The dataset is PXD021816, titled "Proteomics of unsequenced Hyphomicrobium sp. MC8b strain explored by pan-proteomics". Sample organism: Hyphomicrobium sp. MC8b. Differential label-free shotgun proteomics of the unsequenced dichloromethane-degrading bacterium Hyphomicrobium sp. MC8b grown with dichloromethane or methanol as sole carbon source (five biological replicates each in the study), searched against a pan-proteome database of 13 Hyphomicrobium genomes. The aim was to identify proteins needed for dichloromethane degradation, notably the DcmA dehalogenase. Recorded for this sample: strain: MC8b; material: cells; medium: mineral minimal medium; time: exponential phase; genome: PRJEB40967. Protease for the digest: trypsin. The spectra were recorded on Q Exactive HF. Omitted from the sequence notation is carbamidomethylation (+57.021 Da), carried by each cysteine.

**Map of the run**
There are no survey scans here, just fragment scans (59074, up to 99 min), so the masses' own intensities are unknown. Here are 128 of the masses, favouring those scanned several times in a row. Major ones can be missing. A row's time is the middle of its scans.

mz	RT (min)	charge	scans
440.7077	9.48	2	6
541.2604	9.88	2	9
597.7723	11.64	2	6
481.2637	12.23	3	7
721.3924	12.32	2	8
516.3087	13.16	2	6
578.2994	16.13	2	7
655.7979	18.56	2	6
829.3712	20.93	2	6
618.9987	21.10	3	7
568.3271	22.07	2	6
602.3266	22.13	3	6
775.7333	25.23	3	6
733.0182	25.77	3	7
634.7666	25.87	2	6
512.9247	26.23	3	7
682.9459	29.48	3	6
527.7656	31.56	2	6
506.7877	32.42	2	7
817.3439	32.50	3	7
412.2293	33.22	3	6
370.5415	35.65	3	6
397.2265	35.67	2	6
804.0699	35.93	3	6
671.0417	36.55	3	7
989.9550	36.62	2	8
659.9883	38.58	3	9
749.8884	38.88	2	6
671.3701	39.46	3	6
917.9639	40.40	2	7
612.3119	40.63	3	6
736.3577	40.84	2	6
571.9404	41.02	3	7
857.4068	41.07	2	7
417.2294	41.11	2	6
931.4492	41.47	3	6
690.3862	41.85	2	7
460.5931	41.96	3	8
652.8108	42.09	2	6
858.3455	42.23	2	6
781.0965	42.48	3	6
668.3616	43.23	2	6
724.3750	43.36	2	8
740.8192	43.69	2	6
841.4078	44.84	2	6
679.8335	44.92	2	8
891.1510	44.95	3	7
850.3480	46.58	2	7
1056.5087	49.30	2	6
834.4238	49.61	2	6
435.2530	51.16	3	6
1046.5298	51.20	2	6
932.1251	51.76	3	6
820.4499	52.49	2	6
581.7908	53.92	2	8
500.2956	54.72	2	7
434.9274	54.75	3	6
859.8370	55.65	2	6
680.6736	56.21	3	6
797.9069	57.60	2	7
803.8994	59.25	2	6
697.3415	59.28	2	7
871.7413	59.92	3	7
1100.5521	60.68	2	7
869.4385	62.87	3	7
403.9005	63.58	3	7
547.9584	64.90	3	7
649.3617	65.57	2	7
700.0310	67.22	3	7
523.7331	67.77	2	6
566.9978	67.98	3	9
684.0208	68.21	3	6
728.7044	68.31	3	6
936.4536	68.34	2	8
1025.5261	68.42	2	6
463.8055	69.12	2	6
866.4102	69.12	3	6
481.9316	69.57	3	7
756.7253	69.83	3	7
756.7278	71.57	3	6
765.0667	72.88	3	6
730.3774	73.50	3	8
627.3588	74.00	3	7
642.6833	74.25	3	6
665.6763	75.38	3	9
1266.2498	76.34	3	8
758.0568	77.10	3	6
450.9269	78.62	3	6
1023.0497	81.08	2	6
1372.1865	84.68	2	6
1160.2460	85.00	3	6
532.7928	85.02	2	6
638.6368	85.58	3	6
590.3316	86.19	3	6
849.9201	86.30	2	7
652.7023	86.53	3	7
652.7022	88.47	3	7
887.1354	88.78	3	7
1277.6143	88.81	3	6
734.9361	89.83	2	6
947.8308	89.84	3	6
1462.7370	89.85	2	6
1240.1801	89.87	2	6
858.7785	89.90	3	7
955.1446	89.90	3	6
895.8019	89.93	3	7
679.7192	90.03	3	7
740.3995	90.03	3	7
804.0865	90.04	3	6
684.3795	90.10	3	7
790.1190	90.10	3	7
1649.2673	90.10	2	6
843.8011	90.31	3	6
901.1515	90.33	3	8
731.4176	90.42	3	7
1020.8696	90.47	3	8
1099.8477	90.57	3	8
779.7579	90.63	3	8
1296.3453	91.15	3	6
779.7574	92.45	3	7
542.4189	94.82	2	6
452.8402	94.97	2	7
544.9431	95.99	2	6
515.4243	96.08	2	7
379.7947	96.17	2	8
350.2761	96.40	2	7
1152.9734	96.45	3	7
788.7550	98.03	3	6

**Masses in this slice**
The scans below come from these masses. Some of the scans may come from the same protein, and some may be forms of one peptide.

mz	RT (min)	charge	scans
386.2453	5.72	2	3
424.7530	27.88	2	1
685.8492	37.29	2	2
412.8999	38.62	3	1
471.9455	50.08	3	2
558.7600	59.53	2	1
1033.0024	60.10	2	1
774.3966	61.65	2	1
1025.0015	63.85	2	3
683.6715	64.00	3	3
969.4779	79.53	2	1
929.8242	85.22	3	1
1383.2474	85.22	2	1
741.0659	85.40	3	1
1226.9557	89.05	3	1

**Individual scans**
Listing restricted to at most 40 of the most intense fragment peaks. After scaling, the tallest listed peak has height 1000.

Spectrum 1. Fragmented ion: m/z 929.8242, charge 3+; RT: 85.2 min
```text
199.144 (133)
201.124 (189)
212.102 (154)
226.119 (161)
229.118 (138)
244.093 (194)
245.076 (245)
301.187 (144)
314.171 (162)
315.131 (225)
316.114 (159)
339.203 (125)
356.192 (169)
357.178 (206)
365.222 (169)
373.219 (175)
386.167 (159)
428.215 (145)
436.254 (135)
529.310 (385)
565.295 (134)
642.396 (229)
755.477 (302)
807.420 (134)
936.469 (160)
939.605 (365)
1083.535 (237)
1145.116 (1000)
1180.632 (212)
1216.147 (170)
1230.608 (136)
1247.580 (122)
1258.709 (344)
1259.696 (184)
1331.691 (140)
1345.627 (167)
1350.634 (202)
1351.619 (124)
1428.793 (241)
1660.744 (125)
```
Peak assignments: a2+ = 201.124; internal PN = 212.102; b2+ = 229.118; internal DQ = 244.093; internal DQA = 315.131; y3-NH3+ = 356.192; b3+ = 357.178; y3+ = 373.219; internal DQAA = 386.167; b4+ = 428.215; y5+ = 529.310; y6+ = 642.396; y7+ = 755.477; y9+ = 939.605; y21++ = 1145.116; y22++ = 1180.632; y23++ = 1216.147; y13+ = 1428.793
Best match: LDQAAPIATVDELPNYDAIIIGVPTR and a sodium ion in place of a proton (+21.982 Da), position not fixed by the fragments
Reliability: 40%
Other candidates: other (confidence 60%)

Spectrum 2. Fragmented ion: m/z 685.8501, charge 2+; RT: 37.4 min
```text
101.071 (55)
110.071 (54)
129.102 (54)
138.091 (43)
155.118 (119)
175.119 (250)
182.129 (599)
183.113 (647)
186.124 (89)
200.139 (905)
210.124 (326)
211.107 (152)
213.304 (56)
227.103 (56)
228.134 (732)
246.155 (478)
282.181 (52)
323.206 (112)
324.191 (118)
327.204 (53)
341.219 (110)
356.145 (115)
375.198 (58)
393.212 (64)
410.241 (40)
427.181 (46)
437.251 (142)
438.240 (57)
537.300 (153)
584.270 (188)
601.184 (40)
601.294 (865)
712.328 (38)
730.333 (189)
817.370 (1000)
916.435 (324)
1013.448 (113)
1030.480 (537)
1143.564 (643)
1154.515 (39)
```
Peak assignments: nothing assigned
Best match: no peptide assigned

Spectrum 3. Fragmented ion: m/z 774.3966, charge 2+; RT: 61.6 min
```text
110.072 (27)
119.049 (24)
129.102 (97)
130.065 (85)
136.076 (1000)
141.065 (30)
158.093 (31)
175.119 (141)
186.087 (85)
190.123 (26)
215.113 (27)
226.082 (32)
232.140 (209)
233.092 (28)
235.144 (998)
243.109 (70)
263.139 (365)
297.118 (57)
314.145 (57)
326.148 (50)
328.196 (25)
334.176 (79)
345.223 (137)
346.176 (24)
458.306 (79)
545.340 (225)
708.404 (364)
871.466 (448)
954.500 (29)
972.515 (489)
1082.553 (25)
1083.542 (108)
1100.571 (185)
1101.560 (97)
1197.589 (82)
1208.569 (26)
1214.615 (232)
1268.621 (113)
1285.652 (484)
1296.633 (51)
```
Peak assignments: Y immonium = 136.076; y1-NH3+ = 158.093; y1+ = 175.119; internal AN = 186.087; y2-NH3+ = 215.113; y2+ = 232.140; a2+ = 235.144; internal NQ = 243.109; b2+ = 263.139; internal ANQ = 314.145; y3-NH3+ = 328.196; b3+ = 334.176; y3+ = 345.223; y4+ = 458.306; y5+ = 545.340; y6+ = 708.404; y7+ = 871.466; y8-H2O+ = 954.500; y8+ = 972.515; y9-H2O+ = 1082.553; y9-NH3+ = 1083.542; y9+ = 1100.571; y10-NH3+ = 1197.589; y10+ = 1214.615; y11-NH3+ = 1268.621; y11+ = 1285.652
Best match: YVANQTYYSLIGR
Reliability: 50%
Other candidates: YVANQTYYSLLGR (confidence 50%)
I/L variants: identical fragment masses.
Source protein: Aldo/keto reductase (HYPDE_39848, N0B9D5, Hyphomicrobium denitrificans)

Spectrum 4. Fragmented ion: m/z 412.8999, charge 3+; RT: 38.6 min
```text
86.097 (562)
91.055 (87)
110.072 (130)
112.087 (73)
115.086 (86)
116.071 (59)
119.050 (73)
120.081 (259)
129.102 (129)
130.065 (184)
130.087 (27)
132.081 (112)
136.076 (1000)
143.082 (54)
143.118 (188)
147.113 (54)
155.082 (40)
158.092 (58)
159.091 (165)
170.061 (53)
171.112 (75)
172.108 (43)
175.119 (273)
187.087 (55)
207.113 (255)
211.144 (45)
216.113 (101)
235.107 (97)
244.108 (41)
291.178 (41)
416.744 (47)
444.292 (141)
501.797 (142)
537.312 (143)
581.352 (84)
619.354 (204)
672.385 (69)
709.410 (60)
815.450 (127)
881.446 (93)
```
Peak assignments: L/I immonium = 86.097; R-NH3 immonium = 112.087; internal AA-CO = 115.086; F immonium = 120.081; Y immonium = 136.076; internal AA = 143.082; internal AV-CO = 143.118; y1-NH3+ = 158.092; internal AV = 171.112; y1+ = 175.119; a2+ = 207.113; internal PL = 211.144; b2+ = 235.107; y7++ = 416.744; y9++ = 501.797; y10++ = 537.312; y5+ = 619.354; y7-NH3+ = 815.450
Best match: YAAVGRPLFSR
Reliability: 85%
Other candidates: other (confidence 15%)
Source protein: 3-deoxy-D-manno-octulosonic acid transferase (SAMN04488557_2598, A0A1I7NLK6, Hyphomicrobium facile)

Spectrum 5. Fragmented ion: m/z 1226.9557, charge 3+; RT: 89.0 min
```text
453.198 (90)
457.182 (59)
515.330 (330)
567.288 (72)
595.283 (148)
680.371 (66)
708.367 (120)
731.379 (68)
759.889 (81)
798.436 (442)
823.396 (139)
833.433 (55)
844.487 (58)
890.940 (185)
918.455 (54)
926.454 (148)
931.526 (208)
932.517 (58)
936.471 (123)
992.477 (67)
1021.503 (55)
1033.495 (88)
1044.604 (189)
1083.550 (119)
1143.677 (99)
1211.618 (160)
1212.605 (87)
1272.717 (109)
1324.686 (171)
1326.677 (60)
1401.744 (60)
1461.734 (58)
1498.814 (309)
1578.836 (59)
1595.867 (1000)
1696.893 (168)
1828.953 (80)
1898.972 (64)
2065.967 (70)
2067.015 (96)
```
Peak assignments: internal PPEE = 453.198; internal HGFD = 457.182; y4+ = 515.330; a5+ = 567.288; b5+ = 595.283; a6+ = 680.371; b6+ = 708.367; b12++ = 731.379; b13++ = 759.889; y14++ = 798.436; b7+ = 823.396; b14++ = 833.433; y7+ = 844.487; b15++ = 890.940; b16++ = 926.454; y8+ = 931.526; b8+ = 936.471; b18-H2O++ = 1033.495; y9+ = 1044.604; b9+ = 1083.550; y10+ = 1143.677; b10+ = 1211.618; y11+ = 1272.717; b11+ = 1324.686; y12+ = 1401.744; b12+ = 1461.734; y13+ = 1498.814; y14-NH3+ = 1578.836; y14+ = 1595.867; y15+ = 1696.893; y17+ = 1898.972; b18-H2O+ = 2065.967
Best match: LQTDHIDIFQLHGFDAMTPPEEVLSTLDQLVR
Reliability: 99%
Other candidates: none
Source protein: Aldo/keto reductase (HYPDE_39848, N0B9D5, Hyphomicrobium denitrificans)

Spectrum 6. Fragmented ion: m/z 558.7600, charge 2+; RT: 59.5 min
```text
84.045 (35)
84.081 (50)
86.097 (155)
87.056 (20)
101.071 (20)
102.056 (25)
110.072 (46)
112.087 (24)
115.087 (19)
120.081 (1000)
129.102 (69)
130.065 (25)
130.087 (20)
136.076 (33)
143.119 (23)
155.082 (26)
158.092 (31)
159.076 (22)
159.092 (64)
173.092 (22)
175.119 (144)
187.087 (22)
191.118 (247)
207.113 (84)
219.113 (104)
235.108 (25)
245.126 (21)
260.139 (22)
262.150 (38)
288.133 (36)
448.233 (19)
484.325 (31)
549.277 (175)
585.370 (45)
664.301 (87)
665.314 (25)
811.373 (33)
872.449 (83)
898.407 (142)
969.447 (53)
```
Peak assignments: R-NH3 immonium = 112.087; F immonium = 120.081; y1-NH3+ = 158.092; internal AS = 159.076; W immonium = 159.092; y1+ = 175.119; a2+ = 191.118; internal SF-CO = 207.113; b2+ = 219.113; internal SF = 235.108; y2-NH3+ = 245.126; y2+ = 262.150; b3-H2O+ = 288.133; y3+ = 448.233; y4+ = 549.277; y5+ = 664.301; y6+ = 811.373; y7+ = 898.407; y8+ = 969.447
Best match: FASFDTWSR
Reliability: 99%
Other candidates: none
Source protein: 3-deoxy-D-manno-octulosonic acid transferase (SAMN04488557_2598, A0A1I7NLK6, Hyphomicrobium facile)

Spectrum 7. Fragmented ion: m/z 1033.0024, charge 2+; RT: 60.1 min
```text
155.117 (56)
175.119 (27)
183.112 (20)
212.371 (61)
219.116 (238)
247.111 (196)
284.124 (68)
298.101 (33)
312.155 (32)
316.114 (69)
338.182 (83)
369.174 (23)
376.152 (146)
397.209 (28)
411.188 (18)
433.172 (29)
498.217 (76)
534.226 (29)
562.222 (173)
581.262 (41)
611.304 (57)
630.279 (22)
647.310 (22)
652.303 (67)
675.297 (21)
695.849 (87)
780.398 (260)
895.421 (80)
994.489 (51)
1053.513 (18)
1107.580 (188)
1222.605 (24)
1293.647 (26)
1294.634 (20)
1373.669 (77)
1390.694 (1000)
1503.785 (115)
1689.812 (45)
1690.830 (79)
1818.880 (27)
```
Peak assignments: y1+ = 175.119; b2-CH4SO+ = 183.112; a2+ = 219.116; b2+ = 247.111; internal PAD = 284.124; internal EGE-H2O = 298.101; b3-CH4SO+ = 312.155; internal EGE = 316.114; y2+ = 338.182; b4-CH4SO+ = 369.174; b3+ = 376.152; internal GEIP = 397.209; b4+ = 433.172; b5-CH4SO+ = 498.217; b5+ = 562.222; y4+ = 581.262; b6-CH4SO+ = 611.304; a6+ = 647.310; y5+ = 652.303; b6+ = 675.297; y12++ = 695.849; y6+ = 780.398; y7+ = 895.421; y8+ = 994.489; y9+ = 1107.580; y10+ = 1222.605; y11+ = 1293.647; y12-NH3+ = 1373.669; y12+ = 1390.694; y13+ = 1503.785; y16+ = 1818.880
Best match: M[Oxidation]VEGEIPADLVDKANEYR
Reliability: 99%
Other candidates: none

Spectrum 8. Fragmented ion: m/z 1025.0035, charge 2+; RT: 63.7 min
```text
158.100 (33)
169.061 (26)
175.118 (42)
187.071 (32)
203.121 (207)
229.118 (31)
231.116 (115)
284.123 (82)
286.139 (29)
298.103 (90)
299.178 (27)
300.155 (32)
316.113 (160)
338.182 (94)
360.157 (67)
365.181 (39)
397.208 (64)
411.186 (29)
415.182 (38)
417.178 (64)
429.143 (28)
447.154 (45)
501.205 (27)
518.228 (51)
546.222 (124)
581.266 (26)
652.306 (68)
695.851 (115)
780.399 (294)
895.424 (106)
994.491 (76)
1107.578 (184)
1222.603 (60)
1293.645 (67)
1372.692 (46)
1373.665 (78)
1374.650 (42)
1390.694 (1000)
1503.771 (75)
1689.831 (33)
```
Compared with scan 7, this peptide measures about 16.00 Da lighter. Recurring here: that scan's y7+, y8+, y9+, y10+, y11+, y12+, y12++ and y13+. Shifted by that mass: that scan's b2+ to 231.116, b3+ to 360.157, b4+ to 417.178, b5+ to 546.222.
Peak assignments: internal EG-H2O = 169.061; y1+ = 175.118; internal EG = 187.071; a2+ = 203.121; internal VE = 229.118; b2+ = 231.116; internal PAD = 284.123; internal VEG = 286.139; internal EGE-H2O = 298.103; internal GEI = 300.155; internal EGE = 316.113; y2+ = 338.182; b3+ = 360.157; internal GEIP = 397.208; internal VEGE = 415.182; b4+ = 417.178; a5+ = 518.228; b5+ = 546.222; y4+ = 581.266; y5+ = 652.306; y12++ = 695.851; y6+ = 780.399; y7+ = 895.424; y8+ = 994.491; y9+ = 1107.578; y10+ = 1222.603; y11+ = 1293.645; y12-H2O+ = 1372.692; y12-NH3+ = 1373.665; y12+ = 1390.694; y13+ = 1503.771; y15+ = 1689.831
Best match: MVEGEIPADLVDKANEYR
Reliability: 99%
Other candidates: none

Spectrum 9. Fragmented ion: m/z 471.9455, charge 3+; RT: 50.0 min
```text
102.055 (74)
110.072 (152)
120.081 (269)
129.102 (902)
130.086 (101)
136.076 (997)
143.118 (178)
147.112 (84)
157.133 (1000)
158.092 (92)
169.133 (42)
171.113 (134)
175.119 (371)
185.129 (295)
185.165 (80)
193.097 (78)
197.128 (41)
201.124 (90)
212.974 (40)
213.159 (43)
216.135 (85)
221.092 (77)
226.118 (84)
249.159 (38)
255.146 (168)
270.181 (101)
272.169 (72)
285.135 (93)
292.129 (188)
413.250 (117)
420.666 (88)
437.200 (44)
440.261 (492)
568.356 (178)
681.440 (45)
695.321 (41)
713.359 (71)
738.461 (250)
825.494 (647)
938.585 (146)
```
Peak assignments: nothing assigned
Best match: no peptide assigned

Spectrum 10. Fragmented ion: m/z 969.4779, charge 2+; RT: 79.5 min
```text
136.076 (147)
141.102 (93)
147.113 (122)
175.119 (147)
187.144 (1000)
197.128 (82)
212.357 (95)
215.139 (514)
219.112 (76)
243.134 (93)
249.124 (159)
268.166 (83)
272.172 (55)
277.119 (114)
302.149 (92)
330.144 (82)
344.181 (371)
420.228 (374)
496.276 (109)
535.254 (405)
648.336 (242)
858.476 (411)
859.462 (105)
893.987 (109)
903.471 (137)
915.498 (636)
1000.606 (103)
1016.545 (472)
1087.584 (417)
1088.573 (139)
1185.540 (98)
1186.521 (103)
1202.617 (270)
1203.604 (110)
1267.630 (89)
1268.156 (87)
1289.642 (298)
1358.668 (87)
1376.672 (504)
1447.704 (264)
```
Peak assignments: nothing assigned
Best match: unknown

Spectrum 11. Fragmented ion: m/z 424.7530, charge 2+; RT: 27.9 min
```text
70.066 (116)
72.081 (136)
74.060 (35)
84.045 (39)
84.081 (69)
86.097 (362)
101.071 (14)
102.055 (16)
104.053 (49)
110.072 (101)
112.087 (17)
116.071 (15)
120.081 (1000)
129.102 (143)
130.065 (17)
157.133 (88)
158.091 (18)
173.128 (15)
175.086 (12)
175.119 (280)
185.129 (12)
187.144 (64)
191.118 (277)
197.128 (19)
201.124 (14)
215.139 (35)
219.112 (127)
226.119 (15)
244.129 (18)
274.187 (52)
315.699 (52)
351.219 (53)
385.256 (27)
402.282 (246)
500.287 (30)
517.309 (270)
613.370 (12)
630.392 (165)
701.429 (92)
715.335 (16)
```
Peak assignments: V immonium = 72.081; K-NH3 immonium = 84.081; L/I immonium = 86.097; R-NH3 immonium = 112.087; F immonium = 120.081; internal AI-CO = 157.133; y1-NH3+ = 158.091; y1+ = 175.119; internal AI = 185.129; a2+ = 191.118; b2+ = 219.112; y5++ = 315.699; y6++ = 351.219; y4-NH3+ = 500.287; y4+ = 517.309; y5-NH3+ = 613.370; y5+ = 630.392; y6+ = 701.429
Best match: FAIKVDR
Reliability: 65%
Other candidates: other (confidence 35%)
Source protein: GCN5-like N-acetyltransferase (HYPDE_30818, N0B499, Hyphomicrobium denitrificans), if the peptide is right

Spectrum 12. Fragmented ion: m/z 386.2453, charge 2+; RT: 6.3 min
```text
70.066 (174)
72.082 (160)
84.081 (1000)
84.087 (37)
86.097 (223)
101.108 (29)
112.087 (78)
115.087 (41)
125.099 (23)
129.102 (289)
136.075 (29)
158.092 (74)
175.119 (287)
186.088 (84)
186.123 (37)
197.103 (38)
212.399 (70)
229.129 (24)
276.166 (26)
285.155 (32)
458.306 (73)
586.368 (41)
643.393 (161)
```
Peak assignments: V immonium = 72.082; K-NH3 immonium = 84.081; L/I immonium = 86.097; a1+ = 101.108; R-NH3 immonium = 112.087; y1-NH3+ = 158.092; y1+ = 175.119; b2+ = 186.123; y2-NH3+ = 229.129; internal GQV = 285.155; y4+ = 458.306; y5+ = 586.368; y6+ = 643.393
Best match: KGQVLAR
Reliability: 98%
Other candidates: none
Source protein: RND family efflux transporter, MFP subunit (SAMN04488557_2891, A0A1I7NQG0, Hyphomicrobium facile)

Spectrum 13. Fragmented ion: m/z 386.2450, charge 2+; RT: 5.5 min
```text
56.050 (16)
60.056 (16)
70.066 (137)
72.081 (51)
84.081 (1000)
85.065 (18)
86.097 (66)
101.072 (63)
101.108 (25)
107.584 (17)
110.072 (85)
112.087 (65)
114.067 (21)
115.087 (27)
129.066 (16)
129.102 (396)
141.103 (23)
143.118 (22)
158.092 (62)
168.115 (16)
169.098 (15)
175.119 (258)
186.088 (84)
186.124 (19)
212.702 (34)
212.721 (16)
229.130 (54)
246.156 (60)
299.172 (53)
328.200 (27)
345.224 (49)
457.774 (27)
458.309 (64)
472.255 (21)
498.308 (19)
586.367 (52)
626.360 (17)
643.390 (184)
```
Same precursor as scan 12. The peaks in common include that scan's b2+, y1+, y4+, y5+ and y6+.
Peak assignments: V immonium = 72.081; K-NH3 immonium = 84.081; L/I immonium = 86.097; Q immonium = 101.072; a1+ = 101.108; R-NH3 immonium = 112.087; y1-NH3+ = 158.092; b2-H2O+ = 168.115; b2-NH3+ = 169.098; y1+ = 175.119; b2+ = 186.124; y2-NH3+ = 229.130; y2+ = 246.156; y4+ = 458.309; y5+ = 586.367; y6-NH3+ = 626.360; y6+ = 643.390
Best match: KGQVLAR
Reliability: 95%
Other candidates: none
Source protein: RND family efflux transporter, MFP subunit (SAMN04488557_2891, A0A1I7NQG0, Hyphomicrobium facile)

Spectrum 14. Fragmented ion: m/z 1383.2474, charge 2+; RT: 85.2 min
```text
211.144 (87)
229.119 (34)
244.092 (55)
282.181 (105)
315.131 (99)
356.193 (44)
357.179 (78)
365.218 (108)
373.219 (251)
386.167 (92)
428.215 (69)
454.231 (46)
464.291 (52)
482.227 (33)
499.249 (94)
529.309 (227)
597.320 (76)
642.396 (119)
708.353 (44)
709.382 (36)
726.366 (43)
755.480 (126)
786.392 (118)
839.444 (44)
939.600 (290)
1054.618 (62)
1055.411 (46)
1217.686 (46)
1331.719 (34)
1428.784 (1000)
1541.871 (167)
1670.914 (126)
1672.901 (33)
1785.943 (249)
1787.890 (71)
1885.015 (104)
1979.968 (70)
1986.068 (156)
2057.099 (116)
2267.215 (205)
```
Peak assignments: internal PI = 211.144; b2+ = 229.119; internal DQ = 244.092; internal API = 282.181; internal DQA = 315.131; y3-NH3+ = 356.193; b3+ = 357.179; y3+ = 373.219; internal DQAA = 386.167; b4+ = 428.215; internal ELPN = 454.231; b5-NH3+ = 482.227; b5+ = 499.249; y5+ = 529.309; y6+ = 642.396; b7+ = 709.382; y7+ = 755.480; y9+ = 939.600; y10+ = 1054.618; y11+ = 1217.686; y12+ = 1331.719; y13+ = 1428.784; y14+ = 1541.871; y15+ = 1670.914; y16+ = 1785.943; y17+ = 1885.015; y18+ = 1986.068; y19+ = 2057.099; y21+ = 2267.215
Best match: LDQAAPIATVDELPNYDAIIIGVPTR
Reliability: 90%
Other candidates: none

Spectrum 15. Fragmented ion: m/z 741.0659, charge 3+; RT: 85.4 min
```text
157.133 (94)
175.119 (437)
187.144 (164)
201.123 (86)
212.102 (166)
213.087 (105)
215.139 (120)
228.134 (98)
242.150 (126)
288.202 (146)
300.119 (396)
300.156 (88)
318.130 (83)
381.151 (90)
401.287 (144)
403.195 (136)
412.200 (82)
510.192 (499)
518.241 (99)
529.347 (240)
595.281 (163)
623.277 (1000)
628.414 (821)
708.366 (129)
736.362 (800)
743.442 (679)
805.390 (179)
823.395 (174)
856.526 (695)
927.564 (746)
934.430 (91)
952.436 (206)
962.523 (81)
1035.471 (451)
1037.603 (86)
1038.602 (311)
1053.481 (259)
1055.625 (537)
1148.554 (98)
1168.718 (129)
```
Peak assignments: y1+ = 175.119; internal TL-CO = 187.144; internal IS = 201.123; internal TL = 215.139; internal VQ = 228.134; internal LQ = 242.150; y2+ = 288.202; internal SET-H2O = 300.119; internal AID = 300.156; internal SET = 318.130; b4+ = 381.151; y3+ = 401.287; b8-H2O++ = 403.195; b8++ = 412.200; b5+ = 510.192; b10-H2O++ = 518.241; y4+ = 529.347; a6+ = 595.281; b6+ = 623.277; y5+ = 628.414; a7+ = 708.366; b7+ = 736.362; y6+ = 743.442; b8-H2O+ = 805.390; b8+ = 823.395; y7+ = 856.526; y8+ = 927.564; b9-H2O+ = 934.430; b9+ = 952.436; b10-H2O+ = 1035.471; y9-H2O+ = 1037.603; y9-NH3+ = 1038.602; b10+ = 1053.481; y9+ = 1055.625; b11-H2O+ = 1148.554
Best match: HGDAEIISETLQAIDVQLIR
Reliability: 99%
Other candidates: none
Source protein: 3-deoxy-D-manno-octulosonic acid transferase (SAMN04488557_2598, A0A1I7NLK6, Hyphomicrobium facile)

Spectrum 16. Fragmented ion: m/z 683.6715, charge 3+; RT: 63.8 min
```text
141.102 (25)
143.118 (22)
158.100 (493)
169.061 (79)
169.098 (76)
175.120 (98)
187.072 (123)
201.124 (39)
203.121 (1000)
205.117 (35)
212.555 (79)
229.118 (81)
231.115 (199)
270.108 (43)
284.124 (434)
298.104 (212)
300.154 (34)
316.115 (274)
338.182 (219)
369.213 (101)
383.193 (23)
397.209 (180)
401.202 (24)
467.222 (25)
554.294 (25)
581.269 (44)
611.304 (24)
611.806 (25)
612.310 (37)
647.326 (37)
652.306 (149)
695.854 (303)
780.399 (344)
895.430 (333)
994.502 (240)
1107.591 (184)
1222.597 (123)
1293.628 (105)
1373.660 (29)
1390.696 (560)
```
The same neutral mass as scan 8, in a different charge state and at about the same time. Shared peaks include scan 8's y6+, y7+, y8+, y9+, y10+, y11+, y12+ and y12++.
Peak assignments: internal PA-CO = 141.102; internal EG-H2O = 169.061; internal PA = 169.098; y1+ = 175.120; internal EG = 187.072; internal VE-CO = 201.124; a2+ = 203.121; internal VE = 229.118; b2+ = 231.115; internal PAD = 284.124; internal EGE-H2O = 298.104; internal GEI = 300.154; internal EGE = 316.115; y2+ = 338.182; internal GEIP = 397.209; y3+ = 467.222; y9++ = 554.294; y4+ = 581.269; internal PADLVD = 611.304; y10++ = 611.806; y10++ isotope = 612.310; y11++ = 647.326; y5+ = 652.306; y12++ = 695.854; y6+ = 780.399; y7+ = 895.430; y8+ = 994.502; y9+ = 1107.591; y10+ = 1222.597; y11+ = 1293.628; y12-NH3+ = 1373.660; y12+ = 1390.696
Best match: MVEGEIPADLVDKANEYR
Reliability: 99%
Other candidates: none

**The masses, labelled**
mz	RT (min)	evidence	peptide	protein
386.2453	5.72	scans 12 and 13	KGQVLAR	RND family efflux transporter, MFP subunit (A0A1I7NQG0)
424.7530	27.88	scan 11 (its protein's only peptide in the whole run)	FAIKVDR (uncertain)	GCN5-like N-acetyltransferase (N0B499), if the peptide is right (rests on one peptide)
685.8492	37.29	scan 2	unknown	-
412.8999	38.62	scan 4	YAAVGRPLFSR	3-deoxy-D-manno-octulosonic acid transferase (A0A1I7NLK6)
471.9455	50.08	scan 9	unknown	-
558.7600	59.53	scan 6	FASFDTWSR	3-deoxy-D-manno-octulosonic acid transferase (A0A1I7NLK6)
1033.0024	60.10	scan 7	M[Oxidation]VEGEIPADLVDKANEYR	-
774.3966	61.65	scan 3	YVANQTYYSLIGR (I or L uncertain)	Aldo/keto reductase (N0B9D5)
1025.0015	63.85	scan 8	MVEGEIPADLVDKANEYR	-
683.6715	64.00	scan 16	MVEGEIPADLVDKANEYR	-
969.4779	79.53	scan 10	unknown	-
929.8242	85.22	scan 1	LDQAAPIATVDELPNYDAIIIGVPTR + a sodium ion in place of a proton (+21.982 Da) (site open) (only a guess)	-
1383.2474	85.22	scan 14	LDQAAPIATVDELPNYDAIIIGVPTR	-
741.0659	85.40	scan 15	HGDAEIISETLQAIDVQLIR	3-deoxy-D-manno-octulosonic acid transferase (A0A1I7NLK6)
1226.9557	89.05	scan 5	LQTDHIDIFQLHGFDAMTPPEEVLSTLDQLVR	Aldo/keto reductase (N0B9D5)

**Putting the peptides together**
- Scans 3 and 5: 2 peptides of Aldo/keto reductase (HYPDE_39848, N0B9D5, Hyphomicrobium denitrificans). These scans cover residues 117-148 and 180-192 of its 341 residues.
- Scans 4, 6 and 15: 3 peptides of 3-deoxy-D-manno-octulosonic acid transferase (SAMN04488557_2598, A0A1I7NLK6, Hyphomicrobium facile). These scans cover residues 75-94, 163-171 and 411-421 of its 667 residues.